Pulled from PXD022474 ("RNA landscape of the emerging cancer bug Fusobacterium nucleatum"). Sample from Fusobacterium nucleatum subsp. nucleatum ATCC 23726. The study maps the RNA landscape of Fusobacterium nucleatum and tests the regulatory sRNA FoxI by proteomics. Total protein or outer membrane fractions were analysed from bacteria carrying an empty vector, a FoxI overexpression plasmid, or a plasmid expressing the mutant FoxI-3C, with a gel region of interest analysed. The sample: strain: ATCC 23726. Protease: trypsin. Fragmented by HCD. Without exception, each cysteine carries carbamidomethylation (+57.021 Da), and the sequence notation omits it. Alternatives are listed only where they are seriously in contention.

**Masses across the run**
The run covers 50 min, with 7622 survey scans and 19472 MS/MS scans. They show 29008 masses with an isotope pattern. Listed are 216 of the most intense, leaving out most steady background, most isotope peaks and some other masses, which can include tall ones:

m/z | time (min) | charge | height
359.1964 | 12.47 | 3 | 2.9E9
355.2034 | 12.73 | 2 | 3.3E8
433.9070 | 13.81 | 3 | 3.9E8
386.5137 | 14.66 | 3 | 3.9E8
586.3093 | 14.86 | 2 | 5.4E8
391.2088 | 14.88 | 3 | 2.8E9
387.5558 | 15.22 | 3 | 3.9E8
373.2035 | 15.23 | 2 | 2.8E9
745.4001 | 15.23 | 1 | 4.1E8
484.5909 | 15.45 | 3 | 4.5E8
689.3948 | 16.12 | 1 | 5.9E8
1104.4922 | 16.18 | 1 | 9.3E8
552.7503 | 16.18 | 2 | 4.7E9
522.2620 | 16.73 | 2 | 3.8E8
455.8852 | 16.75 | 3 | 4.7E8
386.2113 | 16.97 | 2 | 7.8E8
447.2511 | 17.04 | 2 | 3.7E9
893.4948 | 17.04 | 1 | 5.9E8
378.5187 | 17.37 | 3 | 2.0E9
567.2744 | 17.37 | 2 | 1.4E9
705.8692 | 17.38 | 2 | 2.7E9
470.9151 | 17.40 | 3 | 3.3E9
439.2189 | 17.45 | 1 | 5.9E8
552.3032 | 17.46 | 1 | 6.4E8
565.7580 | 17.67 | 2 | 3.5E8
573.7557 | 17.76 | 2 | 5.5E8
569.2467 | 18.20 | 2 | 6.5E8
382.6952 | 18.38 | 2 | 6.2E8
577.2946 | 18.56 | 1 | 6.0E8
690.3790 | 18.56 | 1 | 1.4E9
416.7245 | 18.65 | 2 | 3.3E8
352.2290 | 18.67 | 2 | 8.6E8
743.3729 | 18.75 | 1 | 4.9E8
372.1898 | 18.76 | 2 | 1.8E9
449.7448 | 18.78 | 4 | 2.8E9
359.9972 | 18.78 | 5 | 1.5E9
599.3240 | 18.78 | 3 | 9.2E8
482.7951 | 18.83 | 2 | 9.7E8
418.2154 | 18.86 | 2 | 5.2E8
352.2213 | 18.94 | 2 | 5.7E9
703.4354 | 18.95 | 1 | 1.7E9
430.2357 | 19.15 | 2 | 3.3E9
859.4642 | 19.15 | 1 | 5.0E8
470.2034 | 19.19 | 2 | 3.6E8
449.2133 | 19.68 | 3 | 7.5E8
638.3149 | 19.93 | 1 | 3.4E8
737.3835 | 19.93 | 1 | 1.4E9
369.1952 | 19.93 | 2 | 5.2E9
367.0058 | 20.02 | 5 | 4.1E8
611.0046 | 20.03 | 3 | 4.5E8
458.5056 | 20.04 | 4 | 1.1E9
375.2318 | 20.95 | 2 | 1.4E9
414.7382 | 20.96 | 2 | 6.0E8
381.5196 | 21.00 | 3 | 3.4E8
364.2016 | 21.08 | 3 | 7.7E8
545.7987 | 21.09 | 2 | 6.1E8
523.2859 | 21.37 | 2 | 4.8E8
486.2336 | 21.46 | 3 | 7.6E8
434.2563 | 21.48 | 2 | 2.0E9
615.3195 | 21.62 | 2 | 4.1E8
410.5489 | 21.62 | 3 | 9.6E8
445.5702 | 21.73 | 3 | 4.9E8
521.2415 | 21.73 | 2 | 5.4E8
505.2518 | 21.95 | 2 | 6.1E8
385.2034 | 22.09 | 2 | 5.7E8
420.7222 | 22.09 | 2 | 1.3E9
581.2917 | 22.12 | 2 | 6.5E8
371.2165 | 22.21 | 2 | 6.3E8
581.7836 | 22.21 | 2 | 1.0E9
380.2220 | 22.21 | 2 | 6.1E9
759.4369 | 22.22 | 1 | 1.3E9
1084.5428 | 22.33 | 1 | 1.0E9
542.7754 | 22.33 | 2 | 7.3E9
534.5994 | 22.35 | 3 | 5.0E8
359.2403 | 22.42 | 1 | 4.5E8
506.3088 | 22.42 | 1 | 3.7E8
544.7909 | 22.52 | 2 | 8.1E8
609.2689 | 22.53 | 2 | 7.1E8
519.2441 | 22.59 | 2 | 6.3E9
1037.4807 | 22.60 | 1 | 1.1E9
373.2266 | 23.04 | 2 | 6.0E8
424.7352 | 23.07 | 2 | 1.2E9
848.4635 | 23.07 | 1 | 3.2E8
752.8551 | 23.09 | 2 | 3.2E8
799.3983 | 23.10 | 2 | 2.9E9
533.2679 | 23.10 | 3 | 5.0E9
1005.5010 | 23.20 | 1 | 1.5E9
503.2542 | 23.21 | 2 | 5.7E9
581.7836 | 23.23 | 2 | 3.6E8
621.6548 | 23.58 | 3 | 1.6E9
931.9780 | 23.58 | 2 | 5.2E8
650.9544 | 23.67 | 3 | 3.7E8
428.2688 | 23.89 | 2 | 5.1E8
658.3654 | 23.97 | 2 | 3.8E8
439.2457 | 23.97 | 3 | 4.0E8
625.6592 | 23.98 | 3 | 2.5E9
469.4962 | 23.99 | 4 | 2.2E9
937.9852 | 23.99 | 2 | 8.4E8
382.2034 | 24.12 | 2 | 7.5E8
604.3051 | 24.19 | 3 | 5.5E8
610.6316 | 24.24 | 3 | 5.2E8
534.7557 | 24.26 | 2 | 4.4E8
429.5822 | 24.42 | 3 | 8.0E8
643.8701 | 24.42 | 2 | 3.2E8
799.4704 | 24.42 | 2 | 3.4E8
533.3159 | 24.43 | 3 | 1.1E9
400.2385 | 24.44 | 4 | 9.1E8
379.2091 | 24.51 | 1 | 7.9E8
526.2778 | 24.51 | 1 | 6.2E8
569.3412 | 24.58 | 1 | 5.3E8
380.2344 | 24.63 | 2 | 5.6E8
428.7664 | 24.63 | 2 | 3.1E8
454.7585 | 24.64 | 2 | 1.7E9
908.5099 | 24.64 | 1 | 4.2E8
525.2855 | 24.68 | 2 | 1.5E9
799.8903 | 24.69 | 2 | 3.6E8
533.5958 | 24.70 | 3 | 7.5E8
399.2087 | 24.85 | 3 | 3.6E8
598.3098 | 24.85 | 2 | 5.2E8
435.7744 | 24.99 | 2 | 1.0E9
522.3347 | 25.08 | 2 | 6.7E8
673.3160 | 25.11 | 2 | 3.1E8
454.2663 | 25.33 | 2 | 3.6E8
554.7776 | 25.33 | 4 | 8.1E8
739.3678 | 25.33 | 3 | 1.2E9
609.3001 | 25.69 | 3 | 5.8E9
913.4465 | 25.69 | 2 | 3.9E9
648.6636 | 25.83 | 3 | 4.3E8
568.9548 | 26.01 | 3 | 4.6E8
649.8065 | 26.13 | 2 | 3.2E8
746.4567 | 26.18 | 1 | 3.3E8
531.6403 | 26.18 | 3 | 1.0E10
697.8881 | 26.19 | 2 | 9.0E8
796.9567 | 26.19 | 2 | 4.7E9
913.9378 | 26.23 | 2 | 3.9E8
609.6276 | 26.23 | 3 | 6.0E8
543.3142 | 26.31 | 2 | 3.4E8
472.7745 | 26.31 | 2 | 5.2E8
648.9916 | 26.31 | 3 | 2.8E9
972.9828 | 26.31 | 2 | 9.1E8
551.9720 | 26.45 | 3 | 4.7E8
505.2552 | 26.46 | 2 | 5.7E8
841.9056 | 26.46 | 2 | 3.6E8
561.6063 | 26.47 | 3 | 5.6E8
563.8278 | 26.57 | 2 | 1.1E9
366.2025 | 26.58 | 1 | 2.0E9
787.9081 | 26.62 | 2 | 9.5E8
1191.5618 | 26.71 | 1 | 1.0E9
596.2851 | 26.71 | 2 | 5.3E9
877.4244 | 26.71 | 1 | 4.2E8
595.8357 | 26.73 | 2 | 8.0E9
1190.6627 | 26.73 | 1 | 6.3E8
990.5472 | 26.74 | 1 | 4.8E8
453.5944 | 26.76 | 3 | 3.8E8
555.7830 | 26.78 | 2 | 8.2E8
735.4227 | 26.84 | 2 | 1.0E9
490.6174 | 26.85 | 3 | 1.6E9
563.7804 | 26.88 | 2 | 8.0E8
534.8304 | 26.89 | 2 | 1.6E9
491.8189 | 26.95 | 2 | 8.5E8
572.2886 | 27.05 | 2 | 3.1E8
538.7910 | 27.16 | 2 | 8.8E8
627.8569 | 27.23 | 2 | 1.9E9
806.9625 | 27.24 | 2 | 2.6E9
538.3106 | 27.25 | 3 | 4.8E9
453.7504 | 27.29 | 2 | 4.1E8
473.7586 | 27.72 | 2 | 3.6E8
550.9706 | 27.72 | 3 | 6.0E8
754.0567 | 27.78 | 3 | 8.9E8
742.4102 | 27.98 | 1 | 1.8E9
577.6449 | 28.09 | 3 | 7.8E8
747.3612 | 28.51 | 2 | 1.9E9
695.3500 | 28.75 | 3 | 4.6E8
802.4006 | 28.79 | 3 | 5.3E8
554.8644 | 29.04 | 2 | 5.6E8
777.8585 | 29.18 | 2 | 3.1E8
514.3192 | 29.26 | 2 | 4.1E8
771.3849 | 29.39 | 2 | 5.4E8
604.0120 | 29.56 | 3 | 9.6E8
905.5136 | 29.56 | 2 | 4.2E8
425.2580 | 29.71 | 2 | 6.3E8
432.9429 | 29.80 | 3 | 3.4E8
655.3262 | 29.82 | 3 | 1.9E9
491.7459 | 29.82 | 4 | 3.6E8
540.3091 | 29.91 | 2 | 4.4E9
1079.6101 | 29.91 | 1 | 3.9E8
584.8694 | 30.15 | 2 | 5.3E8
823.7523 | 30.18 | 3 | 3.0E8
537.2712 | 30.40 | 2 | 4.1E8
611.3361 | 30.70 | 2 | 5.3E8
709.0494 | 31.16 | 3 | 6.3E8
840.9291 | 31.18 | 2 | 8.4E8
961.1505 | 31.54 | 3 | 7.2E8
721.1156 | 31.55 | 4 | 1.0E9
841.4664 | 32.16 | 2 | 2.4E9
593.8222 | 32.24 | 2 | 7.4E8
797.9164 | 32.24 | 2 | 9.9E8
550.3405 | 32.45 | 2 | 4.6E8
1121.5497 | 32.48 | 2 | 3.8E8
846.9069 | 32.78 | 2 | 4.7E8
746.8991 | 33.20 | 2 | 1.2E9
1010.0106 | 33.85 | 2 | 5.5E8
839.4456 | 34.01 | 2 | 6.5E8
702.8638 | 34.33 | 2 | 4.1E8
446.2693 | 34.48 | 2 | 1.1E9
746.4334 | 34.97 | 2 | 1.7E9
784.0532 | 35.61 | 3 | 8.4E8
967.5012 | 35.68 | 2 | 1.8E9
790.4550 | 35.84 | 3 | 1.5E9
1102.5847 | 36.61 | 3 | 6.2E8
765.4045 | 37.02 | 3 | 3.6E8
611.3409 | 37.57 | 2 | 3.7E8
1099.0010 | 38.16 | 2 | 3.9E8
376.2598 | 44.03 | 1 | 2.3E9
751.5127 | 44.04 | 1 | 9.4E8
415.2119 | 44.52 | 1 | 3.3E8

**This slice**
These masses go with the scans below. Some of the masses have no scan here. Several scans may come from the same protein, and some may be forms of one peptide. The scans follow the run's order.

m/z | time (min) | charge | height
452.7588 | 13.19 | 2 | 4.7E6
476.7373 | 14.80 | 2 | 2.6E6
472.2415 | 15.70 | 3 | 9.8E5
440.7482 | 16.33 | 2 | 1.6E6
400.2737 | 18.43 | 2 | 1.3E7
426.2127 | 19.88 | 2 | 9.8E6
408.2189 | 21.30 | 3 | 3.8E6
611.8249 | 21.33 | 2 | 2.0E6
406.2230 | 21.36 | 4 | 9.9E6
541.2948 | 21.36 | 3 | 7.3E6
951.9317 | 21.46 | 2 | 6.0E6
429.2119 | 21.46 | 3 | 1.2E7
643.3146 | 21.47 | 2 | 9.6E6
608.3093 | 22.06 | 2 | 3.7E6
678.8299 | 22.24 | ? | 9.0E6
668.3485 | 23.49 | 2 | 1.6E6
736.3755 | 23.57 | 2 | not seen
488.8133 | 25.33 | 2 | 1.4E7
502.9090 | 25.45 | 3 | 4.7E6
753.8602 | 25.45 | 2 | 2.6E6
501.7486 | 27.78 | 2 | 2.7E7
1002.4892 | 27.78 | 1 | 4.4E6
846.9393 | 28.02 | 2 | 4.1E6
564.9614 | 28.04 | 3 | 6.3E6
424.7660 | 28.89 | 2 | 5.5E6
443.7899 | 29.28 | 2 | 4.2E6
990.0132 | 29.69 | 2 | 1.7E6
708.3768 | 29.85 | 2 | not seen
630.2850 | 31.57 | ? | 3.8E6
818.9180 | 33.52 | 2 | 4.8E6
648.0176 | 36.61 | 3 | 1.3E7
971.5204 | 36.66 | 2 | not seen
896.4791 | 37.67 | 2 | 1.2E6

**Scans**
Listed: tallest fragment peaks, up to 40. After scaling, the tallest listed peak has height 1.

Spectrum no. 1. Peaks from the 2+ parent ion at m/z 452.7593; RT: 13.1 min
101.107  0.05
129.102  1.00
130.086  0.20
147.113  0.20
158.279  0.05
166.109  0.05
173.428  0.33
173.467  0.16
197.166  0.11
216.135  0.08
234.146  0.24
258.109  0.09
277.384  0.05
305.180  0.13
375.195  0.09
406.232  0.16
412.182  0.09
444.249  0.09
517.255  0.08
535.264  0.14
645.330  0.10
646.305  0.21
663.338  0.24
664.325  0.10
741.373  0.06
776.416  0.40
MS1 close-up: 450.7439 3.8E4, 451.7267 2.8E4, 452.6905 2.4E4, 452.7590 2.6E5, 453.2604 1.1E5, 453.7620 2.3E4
ID: KLQETASK
Certainty: secure, 99%
Peak labels:
- y1-18, 129.102
- y7, 776.416
- y2, 234.146
- y6, 663.338
- y6-17, 646.305
- y1-17, 130.086
- y1, 147.113
- y4, 406.232
- y5, 535.264
- y3, 305.180
- y6-18, 645.330
- precursor-17^2, 444.249
- int QE, 258.109
- y2-18, 216.135
- y5-18, 517.255
- b7-17, 741.373
- a1, 101.107

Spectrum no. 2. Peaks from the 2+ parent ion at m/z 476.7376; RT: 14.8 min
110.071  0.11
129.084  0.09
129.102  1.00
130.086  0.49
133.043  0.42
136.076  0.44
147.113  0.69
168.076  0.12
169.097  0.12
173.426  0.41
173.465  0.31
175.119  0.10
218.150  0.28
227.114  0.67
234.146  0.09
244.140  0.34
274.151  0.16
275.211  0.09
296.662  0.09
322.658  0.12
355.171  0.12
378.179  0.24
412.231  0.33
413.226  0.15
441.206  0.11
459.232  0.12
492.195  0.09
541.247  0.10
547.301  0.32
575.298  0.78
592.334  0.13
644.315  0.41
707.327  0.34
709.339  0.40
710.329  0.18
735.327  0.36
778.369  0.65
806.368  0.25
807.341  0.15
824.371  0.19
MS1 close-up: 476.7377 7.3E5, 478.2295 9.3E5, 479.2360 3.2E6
ID: SRPAYCAK
Certainty: secure, 99%
Peak labels:
- y1-18, 129.102
- b5, 575.298
- y1, 147.113
- b2-17, 227.114
- a7, 778.369
- y1-17, 130.086
- imm. Y, 136.076
- imm. C(cam), 133.043
- y6, 709.339
- b6, 735.327
- a6, 707.327
- b2, 244.140
- b4, 412.231
- a5, 547.301
- y2, 218.150
- b7, 806.368
- y3, 378.179
- int PA, 169.097
- y6^2, 355.171
- y4, 541.247
- int PAYC, 492.195

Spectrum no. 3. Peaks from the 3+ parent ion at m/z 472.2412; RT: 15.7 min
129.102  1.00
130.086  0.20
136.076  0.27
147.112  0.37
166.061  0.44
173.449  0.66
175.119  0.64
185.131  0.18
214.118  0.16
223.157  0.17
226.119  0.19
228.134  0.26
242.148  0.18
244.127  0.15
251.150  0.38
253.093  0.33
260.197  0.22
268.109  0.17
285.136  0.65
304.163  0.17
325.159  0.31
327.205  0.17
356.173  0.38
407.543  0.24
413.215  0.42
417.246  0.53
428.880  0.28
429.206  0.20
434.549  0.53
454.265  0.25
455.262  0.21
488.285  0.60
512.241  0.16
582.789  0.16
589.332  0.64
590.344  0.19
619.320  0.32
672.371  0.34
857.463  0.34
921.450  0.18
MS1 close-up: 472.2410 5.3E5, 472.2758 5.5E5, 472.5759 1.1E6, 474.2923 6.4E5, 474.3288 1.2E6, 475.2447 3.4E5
ID: IHDKGQM[+15.9949]TALER
Certainty: secure, 99%
Peak labels:
- y5, 589.332
- y1, 175.119
- y4, 488.285
- y3, 417.246
- y11^3, 434.549
- b2, 251.150
- y6-64, 672.371
- y8, 921.450
- a2, 223.157
- y2, 304.163
- y10^2, 582.789

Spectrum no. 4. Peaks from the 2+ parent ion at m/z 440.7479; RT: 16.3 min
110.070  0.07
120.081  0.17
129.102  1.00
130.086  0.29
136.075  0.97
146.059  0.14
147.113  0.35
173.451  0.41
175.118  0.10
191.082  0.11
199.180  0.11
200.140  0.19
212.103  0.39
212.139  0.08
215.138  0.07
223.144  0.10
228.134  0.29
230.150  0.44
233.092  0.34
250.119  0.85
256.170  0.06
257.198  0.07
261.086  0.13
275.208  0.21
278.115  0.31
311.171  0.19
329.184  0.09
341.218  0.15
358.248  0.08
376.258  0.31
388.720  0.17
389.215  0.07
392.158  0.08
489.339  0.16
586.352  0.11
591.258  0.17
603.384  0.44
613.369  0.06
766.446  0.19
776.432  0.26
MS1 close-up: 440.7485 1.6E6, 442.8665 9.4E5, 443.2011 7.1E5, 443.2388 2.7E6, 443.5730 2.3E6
ID: NYNITKK
Certainty: secure, 99%
Peak labels:
- y1-18, 129.102
- imm. Y, 136.075
- a2, 250.119
- y5, 603.384
- int TK, 230.150
- y1, 147.113
- y3, 376.258
- b2, 278.115
- y1-17, 130.086
- int NI, 228.134
- y2, 275.208
- y6, 766.446
- int NI-28, 200.140
- int NIT-18, 311.171
- y4, 489.339
- b2-17, 261.086
- y5-17, 586.352
- int NIT, 329.184
- y3-18, 358.248
- b3, 392.158
- int TK-18, 212.139
- int IT, 215.138
- y2-18, 257.198

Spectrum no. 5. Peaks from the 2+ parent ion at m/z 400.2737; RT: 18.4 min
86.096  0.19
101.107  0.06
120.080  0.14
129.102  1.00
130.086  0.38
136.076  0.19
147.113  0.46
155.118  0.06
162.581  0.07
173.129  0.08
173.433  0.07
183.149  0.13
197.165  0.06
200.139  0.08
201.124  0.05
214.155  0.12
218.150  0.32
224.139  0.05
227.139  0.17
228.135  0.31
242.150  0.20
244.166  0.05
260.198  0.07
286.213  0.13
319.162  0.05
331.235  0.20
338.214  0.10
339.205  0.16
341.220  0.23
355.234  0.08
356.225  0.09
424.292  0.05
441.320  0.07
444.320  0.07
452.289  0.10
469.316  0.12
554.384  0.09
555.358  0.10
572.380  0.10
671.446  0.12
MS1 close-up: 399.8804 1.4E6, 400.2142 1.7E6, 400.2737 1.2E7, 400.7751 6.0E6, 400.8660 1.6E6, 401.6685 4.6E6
ID: KVQIIAK
Certainty: secure, 99%
Peak labels:
- y1-18, 129.102
- y1, 147.113
- y1-17, 130.086
- y2, 218.150
- int VQ, 228.135
- int VQI, 341.220
- int QI, 242.150
- y3, 331.235
- imm. L/I, 86.096
- b3-17, 339.205
- b4, 469.316
- int QI-28, 214.155
- y6, 671.446
- b3-18, 338.214
- y5, 572.380
- y5-17, 555.358
- b4-17, 452.289
- b3, 356.225
- int QII, 355.234
- y2-18, 200.139
- y4, 444.320
- a4, 441.320
- a1, 101.107
- y2-17, 201.124

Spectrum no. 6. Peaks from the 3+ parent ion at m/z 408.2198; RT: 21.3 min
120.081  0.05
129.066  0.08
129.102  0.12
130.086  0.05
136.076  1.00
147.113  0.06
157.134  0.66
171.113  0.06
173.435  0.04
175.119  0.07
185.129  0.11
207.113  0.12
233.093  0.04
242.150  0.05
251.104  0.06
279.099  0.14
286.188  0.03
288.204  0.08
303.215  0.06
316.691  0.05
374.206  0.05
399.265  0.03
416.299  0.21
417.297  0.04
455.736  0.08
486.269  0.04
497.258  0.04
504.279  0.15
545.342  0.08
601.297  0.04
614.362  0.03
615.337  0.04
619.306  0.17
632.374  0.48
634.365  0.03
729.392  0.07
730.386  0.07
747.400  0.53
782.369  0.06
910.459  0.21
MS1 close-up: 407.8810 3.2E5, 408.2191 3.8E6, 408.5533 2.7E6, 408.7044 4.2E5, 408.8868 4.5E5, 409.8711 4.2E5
ID: ALGAYDSEIRK
Certainty: secure, 99%
Peak labels:
- imm. Y, 136.076
- a2, 157.134
- y6, 747.400
- y5, 632.374
- y3, 416.299
- y7, 910.459
- int YD, 279.099
- y1-18, 129.102
- b2, 185.129
- y4, 545.342
- y7^2, 455.736
- int GA, 129.066
- y6-18, 729.392
- int YD-28, 251.104
- y2, 303.215
- y1, 147.113
- int LG, 171.113
- y6^2, 374.206
- y1-17, 130.086
- y5^2, 316.691
- b3, 242.150
- int SEIR, 486.269
- y5-18, 614.362
- y2-17, 286.188

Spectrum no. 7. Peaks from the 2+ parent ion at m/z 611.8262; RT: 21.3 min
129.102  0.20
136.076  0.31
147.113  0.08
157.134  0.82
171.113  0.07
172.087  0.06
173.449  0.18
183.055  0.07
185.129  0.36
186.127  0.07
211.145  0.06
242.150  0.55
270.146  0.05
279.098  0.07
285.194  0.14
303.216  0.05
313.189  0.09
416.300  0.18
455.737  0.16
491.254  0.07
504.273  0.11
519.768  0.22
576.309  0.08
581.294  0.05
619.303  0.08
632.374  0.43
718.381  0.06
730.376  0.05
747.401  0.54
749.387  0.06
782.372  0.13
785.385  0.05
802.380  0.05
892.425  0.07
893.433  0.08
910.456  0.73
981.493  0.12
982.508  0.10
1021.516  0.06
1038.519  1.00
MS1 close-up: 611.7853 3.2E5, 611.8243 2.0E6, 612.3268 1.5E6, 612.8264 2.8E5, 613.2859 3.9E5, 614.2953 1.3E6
Same neutral mass as scan 6, at another charge and at about the same time. Recurring here: scan 6's b3, y1, y2, y3, y5, y6, y7 and y7^2.
ID: ALGAYDSEIRK
Certainty: secure, 99%
Peak labels:
- y9, 1038.519
- a2, 157.134
- y7, 910.456
- b3, 242.150
- y6, 747.401
- y5, 632.374
- b2, 185.129
- imm. Y, 136.076
- y9^2, 519.768
- y1-18, 129.102
- y3, 416.300
- y7^2, 455.737
- a4, 285.194
- y8, 981.493
- b4, 313.189
- y10^2, 576.309
- y1, 147.113
- y7-17, 893.433
- int LG, 171.113
- y8^2, 491.254
- int YD, 279.098
- y6-17, 730.376
- y2, 303.216

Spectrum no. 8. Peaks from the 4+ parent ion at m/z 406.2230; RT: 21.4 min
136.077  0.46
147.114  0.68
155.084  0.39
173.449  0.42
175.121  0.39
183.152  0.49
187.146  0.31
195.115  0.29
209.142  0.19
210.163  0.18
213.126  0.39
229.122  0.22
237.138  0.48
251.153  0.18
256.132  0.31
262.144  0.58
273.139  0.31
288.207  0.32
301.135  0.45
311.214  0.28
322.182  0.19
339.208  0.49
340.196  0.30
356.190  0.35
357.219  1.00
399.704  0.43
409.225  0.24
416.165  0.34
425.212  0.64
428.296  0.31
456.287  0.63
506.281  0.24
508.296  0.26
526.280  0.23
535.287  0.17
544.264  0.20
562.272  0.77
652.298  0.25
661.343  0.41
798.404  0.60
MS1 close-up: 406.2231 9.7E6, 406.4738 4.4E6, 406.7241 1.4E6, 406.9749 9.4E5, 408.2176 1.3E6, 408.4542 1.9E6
ID: KVEVPGTIHVHYDK
Certainty: secure, 99%
Peak labels:
- b3, 357.219
- y4, 562.272
- y1, 147.114
- y3, 425.212
- b4, 456.287
- y6, 798.404
- y2, 262.144
- b3-18, 339.208
- int HV, 237.138
- imm. Y, 136.077
- int HY, 301.135
- y6^2, 399.704
- y5, 661.343
- int PG, 155.084
- int HYD, 416.165
- int HY-28, 273.139
- int PGT, 256.132
- a4, 428.296
- b3-17, 340.196
- int GTIH, 409.225
- int PGTIH, 506.281
- y9-18^2, 526.280
- int VE, 229.122
- y4-18, 544.264
- int HV-28, 209.142
- b2-18, 210.163
- int IH, 251.153
- y9^2, 535.287

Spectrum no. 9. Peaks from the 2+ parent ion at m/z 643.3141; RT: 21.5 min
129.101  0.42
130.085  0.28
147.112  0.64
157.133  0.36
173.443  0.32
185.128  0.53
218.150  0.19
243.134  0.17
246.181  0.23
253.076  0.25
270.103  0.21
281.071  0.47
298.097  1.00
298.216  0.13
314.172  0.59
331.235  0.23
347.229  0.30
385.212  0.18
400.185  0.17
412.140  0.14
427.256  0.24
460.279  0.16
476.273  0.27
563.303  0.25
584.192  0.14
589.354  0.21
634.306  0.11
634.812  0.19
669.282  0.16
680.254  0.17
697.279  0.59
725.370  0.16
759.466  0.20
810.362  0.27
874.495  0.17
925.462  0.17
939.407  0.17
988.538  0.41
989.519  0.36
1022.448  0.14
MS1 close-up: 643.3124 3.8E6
ID: CHNDGIIETVK
Certainty: secure, 99%
Peak labels:
- b2, 298.097
- y1, 147.112
- b6, 697.279
- y1-18, 129.101
- y9, 988.538
- y3, 347.229
- y1-17, 130.085
- b7, 810.362
- y4, 476.273
- y10^2, 563.303
- y2, 246.181
- a2, 270.103
- y5, 589.354
- y7, 759.466
- precursor-17^2, 634.812
- b8, 939.407
- int NDGI, 400.185
- b6-17, 680.254
- y8, 874.495
- int IE, 243.134
- a6, 669.282
- b9-18, 1022.448
- b5, 584.192
- b3, 412.140
- precursor-18^2, 634.306

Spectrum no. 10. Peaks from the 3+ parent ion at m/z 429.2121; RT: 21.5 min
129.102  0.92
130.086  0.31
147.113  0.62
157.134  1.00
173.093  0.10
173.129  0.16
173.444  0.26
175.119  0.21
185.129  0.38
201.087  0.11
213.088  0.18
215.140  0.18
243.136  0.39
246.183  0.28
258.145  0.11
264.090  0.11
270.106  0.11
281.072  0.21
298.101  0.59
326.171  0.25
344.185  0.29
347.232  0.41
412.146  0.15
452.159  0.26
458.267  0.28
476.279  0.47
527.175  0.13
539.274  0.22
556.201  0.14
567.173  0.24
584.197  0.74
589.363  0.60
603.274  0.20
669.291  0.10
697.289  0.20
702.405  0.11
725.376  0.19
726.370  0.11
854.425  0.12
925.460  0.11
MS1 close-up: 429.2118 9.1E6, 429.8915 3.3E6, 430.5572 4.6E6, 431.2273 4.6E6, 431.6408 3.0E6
Same neutral mass as scan 9, in a different charge state and at about the same time. Recurring here: that scan's b3, b5, b6, y1, y2, y3, y4 and y5.
ID: CHNDGIIETVK
Certainty: secure, 99%
Peak labels:
- y1-18, 129.102
- b5, 584.197
- y1, 147.113
- y5, 589.363
- b2, 298.101
- y4, 476.279
- y3, 347.232
- int IE, 243.136
- y1-17, 130.086
- int IET, 344.185
- y4-18, 458.267
- y2, 246.183
- b5-17, 567.173
- b6, 697.289
- int IE-28, 215.140
- b3, 412.146
- a5, 556.201
- b4, 527.175
- b4^2, 264.090
- a2, 270.106

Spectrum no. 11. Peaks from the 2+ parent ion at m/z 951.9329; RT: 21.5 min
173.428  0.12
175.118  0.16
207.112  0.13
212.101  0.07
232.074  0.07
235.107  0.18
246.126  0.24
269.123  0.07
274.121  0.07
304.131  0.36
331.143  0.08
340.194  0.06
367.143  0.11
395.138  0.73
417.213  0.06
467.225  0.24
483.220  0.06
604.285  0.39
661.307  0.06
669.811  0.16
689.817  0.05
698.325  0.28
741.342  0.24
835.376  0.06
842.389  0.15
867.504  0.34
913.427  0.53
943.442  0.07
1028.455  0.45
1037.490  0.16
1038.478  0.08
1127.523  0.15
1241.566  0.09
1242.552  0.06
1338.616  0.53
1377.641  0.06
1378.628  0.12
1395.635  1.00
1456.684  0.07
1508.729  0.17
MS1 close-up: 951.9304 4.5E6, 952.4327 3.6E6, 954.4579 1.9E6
ID: YACIGPNVDATHHYER
Certainty: secure, 99%
Peak labels:
- y12, 1395.635
- b3, 395.138
- y7, 913.427
- y11, 1338.616
- y8, 1028.455
- y4, 604.285
- y12^2, 698.325
- int CI-28, 246.126
- y3, 467.225
- y5, 741.342
- b2, 235.107
- y13, 1508.729
- y1, 175.118
- y11^2, 669.811
- y6, 842.389
- y9, 1127.523
- a2, 207.112
- a3, 367.143
- y10, 1241.566
- int CIG, 331.143
- int AC, 232.074
- int PN, 212.101
- int GPN, 269.123
- int CI, 274.121
- y12-18, 1377.641
- y11-17^2, 661.307
- y12-17^2, 689.817

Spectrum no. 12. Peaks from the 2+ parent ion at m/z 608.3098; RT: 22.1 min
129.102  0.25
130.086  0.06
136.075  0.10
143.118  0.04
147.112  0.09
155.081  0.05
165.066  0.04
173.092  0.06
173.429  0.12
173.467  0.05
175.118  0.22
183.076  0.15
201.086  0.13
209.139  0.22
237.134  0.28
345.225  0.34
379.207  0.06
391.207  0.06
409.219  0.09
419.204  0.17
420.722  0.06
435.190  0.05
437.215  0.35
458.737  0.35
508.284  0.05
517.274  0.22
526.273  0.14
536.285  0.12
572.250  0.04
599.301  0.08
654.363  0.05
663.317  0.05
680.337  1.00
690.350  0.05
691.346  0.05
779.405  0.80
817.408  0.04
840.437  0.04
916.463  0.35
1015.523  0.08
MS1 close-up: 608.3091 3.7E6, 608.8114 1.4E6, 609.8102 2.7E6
ID: [+42.0106]-ASVHVYGDVAR
Certainty: probable, 85%
Peak labels:
- y6, 680.337
- y7, 779.405
- y8^2, 458.737
- y8, 916.463
- b4, 437.215
- y3, 345.225
- int VH, 237.134
- y5, 517.274
- int VH-28, 209.139
- y1, 175.118
- b4-18, 419.204
- b2-18, 183.076
- b2, 201.086
- b5, 536.285
- imm. Y, 136.075
- a4, 409.219
- y9, 1015.523
- precursor-18^2, 599.301
- a2, 173.092
- y6-17, 663.317
- int VYGD, 435.190

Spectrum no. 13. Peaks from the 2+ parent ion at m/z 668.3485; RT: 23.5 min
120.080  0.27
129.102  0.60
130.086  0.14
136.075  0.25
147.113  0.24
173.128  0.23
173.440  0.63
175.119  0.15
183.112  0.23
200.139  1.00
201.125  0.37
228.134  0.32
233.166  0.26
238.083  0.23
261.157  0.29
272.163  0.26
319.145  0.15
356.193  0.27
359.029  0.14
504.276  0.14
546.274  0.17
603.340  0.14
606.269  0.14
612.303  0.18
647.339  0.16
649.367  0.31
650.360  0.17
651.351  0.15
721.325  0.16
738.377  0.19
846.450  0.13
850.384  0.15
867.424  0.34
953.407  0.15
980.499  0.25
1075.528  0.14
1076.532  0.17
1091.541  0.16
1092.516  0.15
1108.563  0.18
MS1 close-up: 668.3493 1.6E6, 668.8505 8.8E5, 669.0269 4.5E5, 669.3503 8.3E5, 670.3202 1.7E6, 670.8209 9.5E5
ID: NIQIESFKDNK
Certainty: secure, 99%
Peak labels:
- a2, 200.139
- y1-18, 129.102
- y7, 867.424
- b2, 228.134
- y2, 261.157
- imm. F, 120.080
- b3, 356.193
- y8, 980.499
- y1, 147.113
- y6, 738.377
- y9, 1108.563
- y9-17^2, 546.274
- y9-17, 1091.541
- y5, 651.351
- y7-17, 850.384
- y4, 504.276
- y1-17, 130.086

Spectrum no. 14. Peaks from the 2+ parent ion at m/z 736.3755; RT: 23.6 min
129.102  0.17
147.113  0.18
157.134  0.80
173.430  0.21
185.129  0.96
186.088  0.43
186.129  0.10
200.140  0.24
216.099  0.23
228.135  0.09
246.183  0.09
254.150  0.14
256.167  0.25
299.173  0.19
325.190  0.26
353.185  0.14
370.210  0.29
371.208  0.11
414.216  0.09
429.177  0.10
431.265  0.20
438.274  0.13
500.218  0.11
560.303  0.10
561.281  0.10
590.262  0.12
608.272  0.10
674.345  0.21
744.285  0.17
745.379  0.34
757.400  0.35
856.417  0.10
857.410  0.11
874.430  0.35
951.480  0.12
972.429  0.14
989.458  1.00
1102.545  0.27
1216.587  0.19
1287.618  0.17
ID: ALANIDEANENAVK
Certainty: secure, 99%
Peak labels:
- y9, 989.458
- b2, 185.129
- a2, 157.134
- int AN, 186.088
- y8, 874.430
- y7, 745.379
- b4, 370.210
- y10, 1102.545
- b3, 256.167
- int NI-28, 200.140
- y6, 674.345
- y4, 431.265
- int LAN, 299.173
- y11, 1216.587
- y1, 147.113
- y12, 1287.618
- y1-18, 129.102
- y9-17, 972.429
- b4-17, 353.185
- y8-17, 857.410
- int ANEN, 429.177
- y5, 560.303
- y8-18, 856.417
- y2, 246.183
- int NI, 228.135

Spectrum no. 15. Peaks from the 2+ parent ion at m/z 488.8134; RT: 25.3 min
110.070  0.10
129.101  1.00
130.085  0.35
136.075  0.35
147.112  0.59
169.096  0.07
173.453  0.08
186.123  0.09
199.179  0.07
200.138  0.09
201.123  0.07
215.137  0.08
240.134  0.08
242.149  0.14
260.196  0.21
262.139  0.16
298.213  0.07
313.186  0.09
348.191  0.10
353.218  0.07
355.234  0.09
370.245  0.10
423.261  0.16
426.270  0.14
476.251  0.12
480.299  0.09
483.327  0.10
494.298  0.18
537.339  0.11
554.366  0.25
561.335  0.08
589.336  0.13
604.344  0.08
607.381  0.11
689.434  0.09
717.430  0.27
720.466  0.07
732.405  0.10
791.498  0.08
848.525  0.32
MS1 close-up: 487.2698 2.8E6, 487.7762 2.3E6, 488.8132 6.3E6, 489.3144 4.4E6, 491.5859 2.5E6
ID: KGALIAYIK
Certainty: secure, 99%
Peak labels:
- y1-18, 129.101
- y1, 147.112
- y1-17, 130.085
- imm. Y, 136.075
- y8, 848.525
- b7, 717.430
- b6, 554.366
- y2, 260.196
- y4, 494.298
- y3, 423.261
- int GAL, 242.149
- y5, 607.381
- b6-17, 537.339
- b4, 370.245
- b5, 483.327
- int IAY, 348.191
- precursor-17^2, 480.299
- a7, 689.434
- b2, 186.123
- int GALI, 355.234
- b3-17, 240.134
- y7, 791.498
- b4-17, 353.218
- int ALI, 298.213
- y6, 720.466
- b2-17, 169.096

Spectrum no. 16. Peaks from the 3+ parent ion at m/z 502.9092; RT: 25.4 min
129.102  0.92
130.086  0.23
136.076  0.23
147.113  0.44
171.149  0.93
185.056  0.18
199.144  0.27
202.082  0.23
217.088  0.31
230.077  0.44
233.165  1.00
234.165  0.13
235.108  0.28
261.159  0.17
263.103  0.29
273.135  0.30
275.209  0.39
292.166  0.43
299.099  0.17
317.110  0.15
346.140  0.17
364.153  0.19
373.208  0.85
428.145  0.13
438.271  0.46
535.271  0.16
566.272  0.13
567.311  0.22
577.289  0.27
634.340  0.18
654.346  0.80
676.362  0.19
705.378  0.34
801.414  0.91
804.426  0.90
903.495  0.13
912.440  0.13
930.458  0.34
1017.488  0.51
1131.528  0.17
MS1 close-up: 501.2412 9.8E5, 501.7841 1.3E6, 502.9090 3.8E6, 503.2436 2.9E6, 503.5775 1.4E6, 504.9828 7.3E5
ID: LFDNSEFSEYKK
Certainty: secure, 99%
Peak labels:
- a2, 233.165
- y1-18, 129.102
- y6, 801.414
- y5, 654.346
- y8, 1017.488
- y3, 438.271
- int DN, 230.077
- y1, 147.113
- int YK, 292.166
- y2, 275.209
- y7, 930.458
- int FD, 263.103
- int FS, 235.108
- y1-17, 130.086
- int NS, 202.082
- imm. Y, 136.076
- y4, 567.311
- int SEF, 364.153
- int SEF-18, 346.140
- y9, 1131.528
- int DNS-18, 299.099
- b2, 261.159
- int DNS, 317.110
- y9^2, 566.272
- y7-18, 912.440
Likely interfering peptide: VVGAVGFPEK (2+), giving b2 199.144, y3 373.208, y6 676.362, y8 804.426, y9 903.495

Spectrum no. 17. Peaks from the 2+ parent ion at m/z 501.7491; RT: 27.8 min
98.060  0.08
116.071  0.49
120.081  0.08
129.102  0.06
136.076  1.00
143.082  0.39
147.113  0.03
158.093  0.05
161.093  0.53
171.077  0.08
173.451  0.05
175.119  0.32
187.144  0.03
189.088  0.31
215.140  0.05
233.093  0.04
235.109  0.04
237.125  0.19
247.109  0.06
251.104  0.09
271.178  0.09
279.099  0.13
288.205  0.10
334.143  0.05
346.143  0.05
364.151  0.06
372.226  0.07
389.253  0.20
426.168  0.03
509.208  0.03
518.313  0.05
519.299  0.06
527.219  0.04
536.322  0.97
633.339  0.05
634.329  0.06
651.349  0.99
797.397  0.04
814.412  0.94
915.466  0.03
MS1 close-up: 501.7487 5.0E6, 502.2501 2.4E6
ID: STYDFTLR
Certainty: secure, 99%
Peak labels:
- imm. Y, 136.076
- y5, 651.349
- y4, 536.322
- y6, 814.412
- a2, 161.093
- y1, 175.119
- b2, 189.088
- y3, 389.253
- int YD, 279.099
- y2, 288.205
- y2-17, 271.178
- int YD-28, 251.104
- imm. F, 120.081
- b2-18, 171.077
- y3-17, 372.226
- y5-17, 634.329
- y4-17, 519.299
- int DFT, 364.151
- y4-18, 518.313
- int TL, 215.140
- y5-18, 633.339
- b3-18, 334.143
- y1-17, 158.093
- int DFT-18, 346.143
- int TYDF, 527.219
- int YDF, 426.168
- int TL-28, 187.144
- y7, 915.466

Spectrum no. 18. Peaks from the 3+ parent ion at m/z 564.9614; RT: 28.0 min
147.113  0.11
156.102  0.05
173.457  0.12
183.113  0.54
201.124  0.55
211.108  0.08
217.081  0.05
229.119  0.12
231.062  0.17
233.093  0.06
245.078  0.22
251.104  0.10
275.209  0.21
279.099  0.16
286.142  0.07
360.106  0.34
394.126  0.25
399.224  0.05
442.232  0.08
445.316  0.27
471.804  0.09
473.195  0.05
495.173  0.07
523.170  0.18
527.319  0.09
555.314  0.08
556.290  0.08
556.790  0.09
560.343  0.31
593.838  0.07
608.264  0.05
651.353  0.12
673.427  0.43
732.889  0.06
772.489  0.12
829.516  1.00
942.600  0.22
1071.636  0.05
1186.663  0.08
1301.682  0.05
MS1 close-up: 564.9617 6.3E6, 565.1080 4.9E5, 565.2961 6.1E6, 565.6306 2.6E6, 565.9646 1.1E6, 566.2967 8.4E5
ID: EVYDDEIGVIDGIKK
Certainty: secure, 99%
Peak labels:
- y8, 829.516
- a2, 201.124
- y6, 673.427
- int DDE, 360.106
- y5, 560.343
- y4, 445.316
- int YDD, 394.126
- y9, 942.600
- int DE, 245.078
- y2, 275.209
- int YDDE, 523.170
- int DD, 231.062
- int YD, 279.099
- y12^2, 651.353
- y7, 772.489
- b2, 229.119
- y1, 147.113
- int YD-28, 251.104
- y10-18^2, 527.319
- y9^2, 471.804
- b2-18, 211.108
- y11, 1186.663
- y11^2, 593.838
- int IDG, 286.142
- y13^2, 732.889
- int EIGV, 399.224
- int DE-28, 217.081
- y10, 1071.636

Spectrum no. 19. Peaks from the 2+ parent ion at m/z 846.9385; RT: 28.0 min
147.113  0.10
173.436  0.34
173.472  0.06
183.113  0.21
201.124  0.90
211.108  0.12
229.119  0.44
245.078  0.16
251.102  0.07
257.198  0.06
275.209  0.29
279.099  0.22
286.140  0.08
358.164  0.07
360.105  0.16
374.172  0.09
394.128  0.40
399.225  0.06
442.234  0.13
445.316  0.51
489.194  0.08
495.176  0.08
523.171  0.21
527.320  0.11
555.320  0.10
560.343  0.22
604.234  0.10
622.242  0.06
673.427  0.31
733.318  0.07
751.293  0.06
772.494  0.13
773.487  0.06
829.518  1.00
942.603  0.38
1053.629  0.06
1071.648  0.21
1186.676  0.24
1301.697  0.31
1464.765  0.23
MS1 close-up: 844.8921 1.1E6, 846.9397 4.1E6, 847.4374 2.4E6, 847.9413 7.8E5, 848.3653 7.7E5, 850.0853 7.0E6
Same neutral mass as scan 18, in a different charge state and at about the same time. Shared peaks include that scan's y4, y5, y6, y7, y8, y9, y10 and y11.
ID: EVYDDEIGVIDGIKK
Certainty: secure, 99%
Peak labels:
- y8, 829.518
- a2, 201.124
- y4, 445.316
- b2, 229.119
- int YDD, 394.128
- y9, 942.603
- y12, 1301.697
- y6, 673.427
- y2, 275.209
- y11, 1186.676
- y13, 1464.765
- int YD, 279.099
- y5, 560.343
- int YDDE, 523.171
- y10, 1071.648
- int DE, 245.078
- int DDE, 360.105
- y7, 772.494
- b2-18, 211.108
- y10-18^2, 527.320
- y1, 147.113
- b5-18, 604.234
- b3-18, 374.172
- int IDG, 286.140
- int DEI, 358.164
- int YD-28, 251.102
- b5, 622.242
- y2-18, 257.198
- int EIGV, 399.225
- y10-18, 1053.629

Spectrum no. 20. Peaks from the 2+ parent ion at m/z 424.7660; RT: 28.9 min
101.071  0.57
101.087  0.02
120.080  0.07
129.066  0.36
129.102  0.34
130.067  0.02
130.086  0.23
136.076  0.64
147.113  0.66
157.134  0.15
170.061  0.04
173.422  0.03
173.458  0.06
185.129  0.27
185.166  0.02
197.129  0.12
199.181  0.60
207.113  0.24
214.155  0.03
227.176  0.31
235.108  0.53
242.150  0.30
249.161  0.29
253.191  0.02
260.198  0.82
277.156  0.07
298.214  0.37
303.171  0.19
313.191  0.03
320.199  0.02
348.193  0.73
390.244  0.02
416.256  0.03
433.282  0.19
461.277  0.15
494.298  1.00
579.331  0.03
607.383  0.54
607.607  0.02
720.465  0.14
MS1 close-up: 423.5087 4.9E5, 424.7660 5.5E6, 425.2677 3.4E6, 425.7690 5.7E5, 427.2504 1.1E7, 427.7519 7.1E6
Relative to scan 15, this peptide measures about 128.09 Da lighter. Recurring here: that scan's y1, y2, y4, y5 and y6. Moved by the same mass: scan 15's b4 to 242.150 (b3 here).
ID: GALIAYIK
Certainty: secure, 98%
Peak labels:
- y4, 494.298
- y2, 260.198
- int IAY, 348.193
- y1, 147.113
- imm. Y, 136.076
- int LI-28, 199.181
- a2, 101.071
- y5, 607.383
- int AY, 235.108
- int ALI, 298.214
- b2, 129.066
- y1-18, 129.102
- int LI, 227.176
- b3, 242.150
- int YI-28, 249.161
- int AL, 185.129
- int AY-28, 207.113
- y1-17, 130.086
- int AL-28, 157.134
- int LIAY, 461.277
- y6, 720.465
- int YI, 277.156
- a3, 214.155
- precursor-17^2, 416.256
- b2 M+1, 130.067

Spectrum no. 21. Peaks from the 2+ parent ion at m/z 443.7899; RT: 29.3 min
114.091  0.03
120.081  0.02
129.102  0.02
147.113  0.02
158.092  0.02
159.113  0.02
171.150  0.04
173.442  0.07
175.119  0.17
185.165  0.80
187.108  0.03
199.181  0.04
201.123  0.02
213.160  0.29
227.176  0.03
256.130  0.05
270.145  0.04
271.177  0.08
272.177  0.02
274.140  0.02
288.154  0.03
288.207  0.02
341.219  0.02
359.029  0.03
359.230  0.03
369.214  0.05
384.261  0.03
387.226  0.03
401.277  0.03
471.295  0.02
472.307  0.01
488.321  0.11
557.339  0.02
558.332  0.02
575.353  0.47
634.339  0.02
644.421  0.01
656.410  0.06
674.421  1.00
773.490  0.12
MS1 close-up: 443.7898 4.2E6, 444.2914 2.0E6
ID: LVVSSLIR
Certainty: secure, 99%
Peak labels:
- y6, 674.421
- a2, 185.165
- y5, 575.353
- b2, 213.160
- y1, 175.119
- y7, 773.490
- y4, 488.321
- y2-17, 271.177
- y6-18, 656.410
- int VSS-18, 256.130
- int SSL-18, 270.145
- int LI-28, 199.181
- int SSL, 288.154
- int LI, 227.176
- int VSSL, 387.226
- y3-17, 384.261
- int VS, 187.108
- int VSS, 274.140
- y5-18, 557.339
- y1-17, 158.092
- y2, 288.207
- int SL, 201.123
- int VS-28, 159.113
- y4-17, 471.295

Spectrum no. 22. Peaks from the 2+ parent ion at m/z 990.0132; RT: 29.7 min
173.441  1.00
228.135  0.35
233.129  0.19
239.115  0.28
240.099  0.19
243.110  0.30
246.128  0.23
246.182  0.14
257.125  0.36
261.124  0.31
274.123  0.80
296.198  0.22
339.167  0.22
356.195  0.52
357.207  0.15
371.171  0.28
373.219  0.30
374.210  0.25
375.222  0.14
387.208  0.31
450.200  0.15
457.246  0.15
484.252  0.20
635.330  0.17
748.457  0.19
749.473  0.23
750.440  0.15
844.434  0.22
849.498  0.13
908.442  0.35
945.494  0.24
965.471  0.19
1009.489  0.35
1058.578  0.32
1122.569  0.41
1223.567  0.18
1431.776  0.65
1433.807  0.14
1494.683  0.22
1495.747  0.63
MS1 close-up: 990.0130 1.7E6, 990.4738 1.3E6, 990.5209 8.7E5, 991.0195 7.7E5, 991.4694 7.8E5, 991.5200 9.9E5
ID: INQQPYILTGTDM[+15.9949]IEVK
Certainty: secure, 99%
Peak labels:
- y13-64, 1431.776
- b3, 356.195
- y10, 1122.569
- y8, 908.442
- y9, 1009.489
- b2, 228.135
- y10-64, 1058.578
- int PYI, 374.210
- y9-64, 945.494
- b3-17, 339.167
- b4, 484.252
- y2, 246.182
- y3, 375.222

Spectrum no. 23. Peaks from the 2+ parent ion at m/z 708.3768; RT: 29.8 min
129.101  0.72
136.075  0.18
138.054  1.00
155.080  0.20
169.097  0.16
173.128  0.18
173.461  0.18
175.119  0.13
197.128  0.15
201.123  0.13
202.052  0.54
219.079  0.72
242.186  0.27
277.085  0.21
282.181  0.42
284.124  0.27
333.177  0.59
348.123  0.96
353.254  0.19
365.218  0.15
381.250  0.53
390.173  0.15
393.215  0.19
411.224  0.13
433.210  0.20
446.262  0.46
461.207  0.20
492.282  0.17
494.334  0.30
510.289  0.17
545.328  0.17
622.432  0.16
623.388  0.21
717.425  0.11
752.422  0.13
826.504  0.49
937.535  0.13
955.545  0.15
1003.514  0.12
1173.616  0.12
ID: AM[+15.9949]EIEPALVLKGE
Certainty: secure, 99%
Peak labels:
- b3, 348.123
- b2, 219.079
- y3, 333.177
- int PALV, 381.250
- y8, 826.504
- y4, 446.262
- int PAL, 282.181
- int PALVL, 494.334
- b3-64, 284.124
- a4, 433.210
- b2-64, 155.080
- b4, 461.207
- y5, 545.328
- int PALVLK, 622.432
- y9, 955.545
- int IEPA, 411.224
- y9-18, 937.535

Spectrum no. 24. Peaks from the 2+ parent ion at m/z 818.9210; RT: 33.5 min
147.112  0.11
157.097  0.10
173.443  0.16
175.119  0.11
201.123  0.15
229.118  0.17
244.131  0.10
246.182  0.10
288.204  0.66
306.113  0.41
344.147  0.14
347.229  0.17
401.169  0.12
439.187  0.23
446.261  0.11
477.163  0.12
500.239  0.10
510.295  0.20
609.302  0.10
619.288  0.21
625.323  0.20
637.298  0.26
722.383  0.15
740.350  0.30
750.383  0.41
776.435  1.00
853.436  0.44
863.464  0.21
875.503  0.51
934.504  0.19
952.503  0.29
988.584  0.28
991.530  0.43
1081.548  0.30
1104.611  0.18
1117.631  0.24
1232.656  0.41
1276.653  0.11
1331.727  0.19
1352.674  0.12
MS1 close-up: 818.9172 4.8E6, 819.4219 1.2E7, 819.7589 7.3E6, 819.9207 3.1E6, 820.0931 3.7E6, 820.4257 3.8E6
ID: TGM[+15.9949]VDEIVPLYDLR
Certainty: secure, 99%
Peak labels:
- y6, 776.435
- y2, 288.204
- y7, 875.503
- y10, 1232.656
- b3, 306.113
- y8, 988.584
- y9, 1117.631
- y11, 1331.727
- int VDE, 344.147
- y1, 175.119
Likely interfering peptide: SPEVSHILAGINGVEVLDDYTVK (3+), giving y1 147.112, y2 246.182, y3 347.229, b5 500.239, y4 510.295, y5 625.323, b6 637.298, y6 740.350, b7 750.383, y7 853.436, b8 863.464, b9 934.504, y8 952.503, b10 991.530, y9 1081.548, b11 1104.611

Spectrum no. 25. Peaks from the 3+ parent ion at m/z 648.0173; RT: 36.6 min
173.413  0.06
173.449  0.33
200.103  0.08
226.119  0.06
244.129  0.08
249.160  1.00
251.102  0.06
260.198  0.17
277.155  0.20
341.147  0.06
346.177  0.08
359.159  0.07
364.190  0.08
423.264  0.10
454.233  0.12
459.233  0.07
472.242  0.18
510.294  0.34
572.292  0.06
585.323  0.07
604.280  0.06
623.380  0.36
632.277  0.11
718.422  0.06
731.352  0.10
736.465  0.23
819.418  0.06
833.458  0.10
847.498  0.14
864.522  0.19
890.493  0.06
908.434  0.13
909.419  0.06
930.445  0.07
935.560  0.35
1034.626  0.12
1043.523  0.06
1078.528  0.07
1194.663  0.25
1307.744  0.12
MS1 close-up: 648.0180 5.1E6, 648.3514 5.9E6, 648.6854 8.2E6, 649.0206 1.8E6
ID: YLDDKLCVAQILSYIK
Certainty: secure, 99%
Peak labels:
- a2, 249.160
- y5, 623.380
- y8, 935.560
- y4, 510.294
- y10, 1194.663
- y6, 736.465
- b2, 277.155
- y7, 864.522
- int LDDK, 472.242
- y2, 260.198
- y7-17, 847.498
- b7, 908.434
- y9, 1034.626
- y11, 1307.744
- y3, 423.264
- y14^2, 833.458
- int DK, 244.129
- int AQ, 200.103
- a3, 364.190
- int DDK, 359.159
- b9, 1078.528
- int SY, 251.102
- y12^2, 718.422

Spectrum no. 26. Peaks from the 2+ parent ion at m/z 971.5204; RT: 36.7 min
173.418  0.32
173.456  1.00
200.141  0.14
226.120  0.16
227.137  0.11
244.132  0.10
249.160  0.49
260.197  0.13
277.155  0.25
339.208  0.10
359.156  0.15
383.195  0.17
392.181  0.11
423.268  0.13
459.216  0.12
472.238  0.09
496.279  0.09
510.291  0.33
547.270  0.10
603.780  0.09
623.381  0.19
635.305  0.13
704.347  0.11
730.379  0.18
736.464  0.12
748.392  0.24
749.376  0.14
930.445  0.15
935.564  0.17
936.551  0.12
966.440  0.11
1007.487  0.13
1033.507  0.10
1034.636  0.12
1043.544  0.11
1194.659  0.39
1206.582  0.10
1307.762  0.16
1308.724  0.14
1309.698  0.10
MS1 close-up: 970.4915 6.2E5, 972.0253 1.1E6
Same neutral mass as scan 25, in a different charge state and at about the same time. Recurring here: scan 25's y3, y4, y5, y6, y8, y9, y10 and y11.
ID: YLDDKLCVAQILSYIK
Certainty: secure, 99%
Peak labels:
- a2, 249.160
- y10, 1194.659
- y4, 510.291
- b2, 277.155
- b6, 748.392
- y5, 623.381
- b6-18, 730.379
- y8, 935.564
- y11, 1307.762
- int DDK, 359.156
- y2, 260.197
- y3, 423.268
- b8, 1007.487
- b5, 635.305
- y6, 736.464
- y9, 1034.636
- b3, 392.181
- b10, 1206.582
- int DK, 244.132
- int LDDK, 472.238

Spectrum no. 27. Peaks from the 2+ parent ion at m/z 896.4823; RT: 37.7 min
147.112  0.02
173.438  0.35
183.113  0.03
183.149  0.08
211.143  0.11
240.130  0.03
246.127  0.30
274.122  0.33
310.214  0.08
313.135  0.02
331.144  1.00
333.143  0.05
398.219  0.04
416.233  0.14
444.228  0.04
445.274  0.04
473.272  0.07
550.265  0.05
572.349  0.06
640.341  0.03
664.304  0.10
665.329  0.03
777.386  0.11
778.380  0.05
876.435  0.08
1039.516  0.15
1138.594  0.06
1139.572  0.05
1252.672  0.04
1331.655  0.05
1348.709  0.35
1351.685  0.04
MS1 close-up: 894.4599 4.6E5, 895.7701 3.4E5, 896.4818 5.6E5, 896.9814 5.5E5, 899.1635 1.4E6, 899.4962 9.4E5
ID: CLGIPLVYVLNCSGVK
Certainty: secure, 99%
Peak labels:
- b3, 331.144
- y12, 1348.709
- b2, 274.122
- a2, 246.127
- y9, 1039.516
- a4, 416.233
- int IP, 211.143
- y7, 777.386
- y6, 664.304
- int PLV, 310.214
- int IP-28, 183.149
- int PLVY, 473.272
- y10, 1138.594
- y5, 550.265
- b4, 444.228
- b3-18, 313.135
- y1, 147.112

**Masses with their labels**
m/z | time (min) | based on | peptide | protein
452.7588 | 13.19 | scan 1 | KLQETASK | yhfE
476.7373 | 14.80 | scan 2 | SRPAYCAK | gcdA
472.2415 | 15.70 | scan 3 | IHDKGQM[+15.9949]TALER | gcdA
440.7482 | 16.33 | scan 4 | NYNITKK | yhfE
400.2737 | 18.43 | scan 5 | KVQIIAK | yhfE
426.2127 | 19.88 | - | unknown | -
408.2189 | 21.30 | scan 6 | ALGAYDSEIRK | Efflux ABC transporter, permease protein (D5RCB3)
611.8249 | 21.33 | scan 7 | ALGAYDSEIRK | Efflux ABC transporter, permease protein (D5RCB3)
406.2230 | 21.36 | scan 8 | KVEVPGTIHVHYDK | gcdA
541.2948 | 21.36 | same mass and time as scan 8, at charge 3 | KVEVPGTIHVHYDK | gcdA
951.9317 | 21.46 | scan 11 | YACIGPNVDATHHYER | yhfE
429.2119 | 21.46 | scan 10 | CHNDGIIETVK | yhfE
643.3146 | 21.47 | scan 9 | CHNDGIIETVK | yhfE
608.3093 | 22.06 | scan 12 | [+42.0106]-ASVHVYGDVAR | yhfE
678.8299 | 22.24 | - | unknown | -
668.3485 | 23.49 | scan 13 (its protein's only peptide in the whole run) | NIQIESFKDNK | Methyltransferase domain-containing protein (D5RDV4) (rests on one peptide)
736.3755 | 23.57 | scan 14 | ALANIDEANENAVK | gcdA
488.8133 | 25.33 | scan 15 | KGALIAYIK | yhfE
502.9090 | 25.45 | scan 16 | LFDNSEFSEYKK | gcdA
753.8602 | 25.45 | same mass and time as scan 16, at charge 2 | LFDNSEFSEYKK | gcdA
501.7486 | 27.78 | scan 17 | STYDFTLR | yhfE
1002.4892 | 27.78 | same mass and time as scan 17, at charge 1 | STYDFTLR | yhfE
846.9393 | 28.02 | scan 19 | EVYDDEIGVIDGIKK | gcdA
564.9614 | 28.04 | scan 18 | EVYDDEIGVIDGIKK | gcdA
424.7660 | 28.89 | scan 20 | GALIAYIK | yhfE
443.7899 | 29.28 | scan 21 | LVVSSLIR | Efflux ABC transporter, permease protein (D5RCB3)
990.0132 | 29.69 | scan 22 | INQQPYILTGTDM[+15.9949]IEVK | Efflux ABC transporter, permease protein (D5RCB3)
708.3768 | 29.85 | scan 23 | AM[+15.9949]EIEPALVLKGE | Efflux ABC transporter, permease protein (D5RCB3)
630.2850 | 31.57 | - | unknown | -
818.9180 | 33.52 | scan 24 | TGM[+15.9949]VDEIVPLYDLR | gcdA
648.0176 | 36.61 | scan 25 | YLDDKLCVAQILSYIK | yhfE
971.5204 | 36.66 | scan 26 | YLDDKLCVAQILSYIK | yhfE
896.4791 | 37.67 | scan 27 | CLGIPLVYVLNCSGVK | gcdA

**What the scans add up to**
- Scans 1, 4, 5, 9, 10, 11, 12, 15, 17, 20, 25 and 26: 10 peptides of M42 glutamyl aminopeptidase (yhfE, D5RA41). These scans cover residues 43-57, 124-134, 186-201, 257-263, 267-274, 276-283 and 312-338 of its 344 residues.
- Scans 2, 3, 8, 14, 16, 18, 19, 24 and 27: 8 peptides of Glutaconyl-CoA decarboxylase subunit alpha (gcdA, D5RC23). These scans cover residues 18-31, 54-65, 136-151, 246-259, 265-279, 328-339 and 525-546 of its 584 residues.
- Scans 6, 7, 21, 22 and 23: 4 peptides of Efflux ABC transporter, permease protein (HMPREF0397_0848, D5RCB3). These scans cover residues 10-17, 101-117, 312-322 and 388-400 of its 400 residues.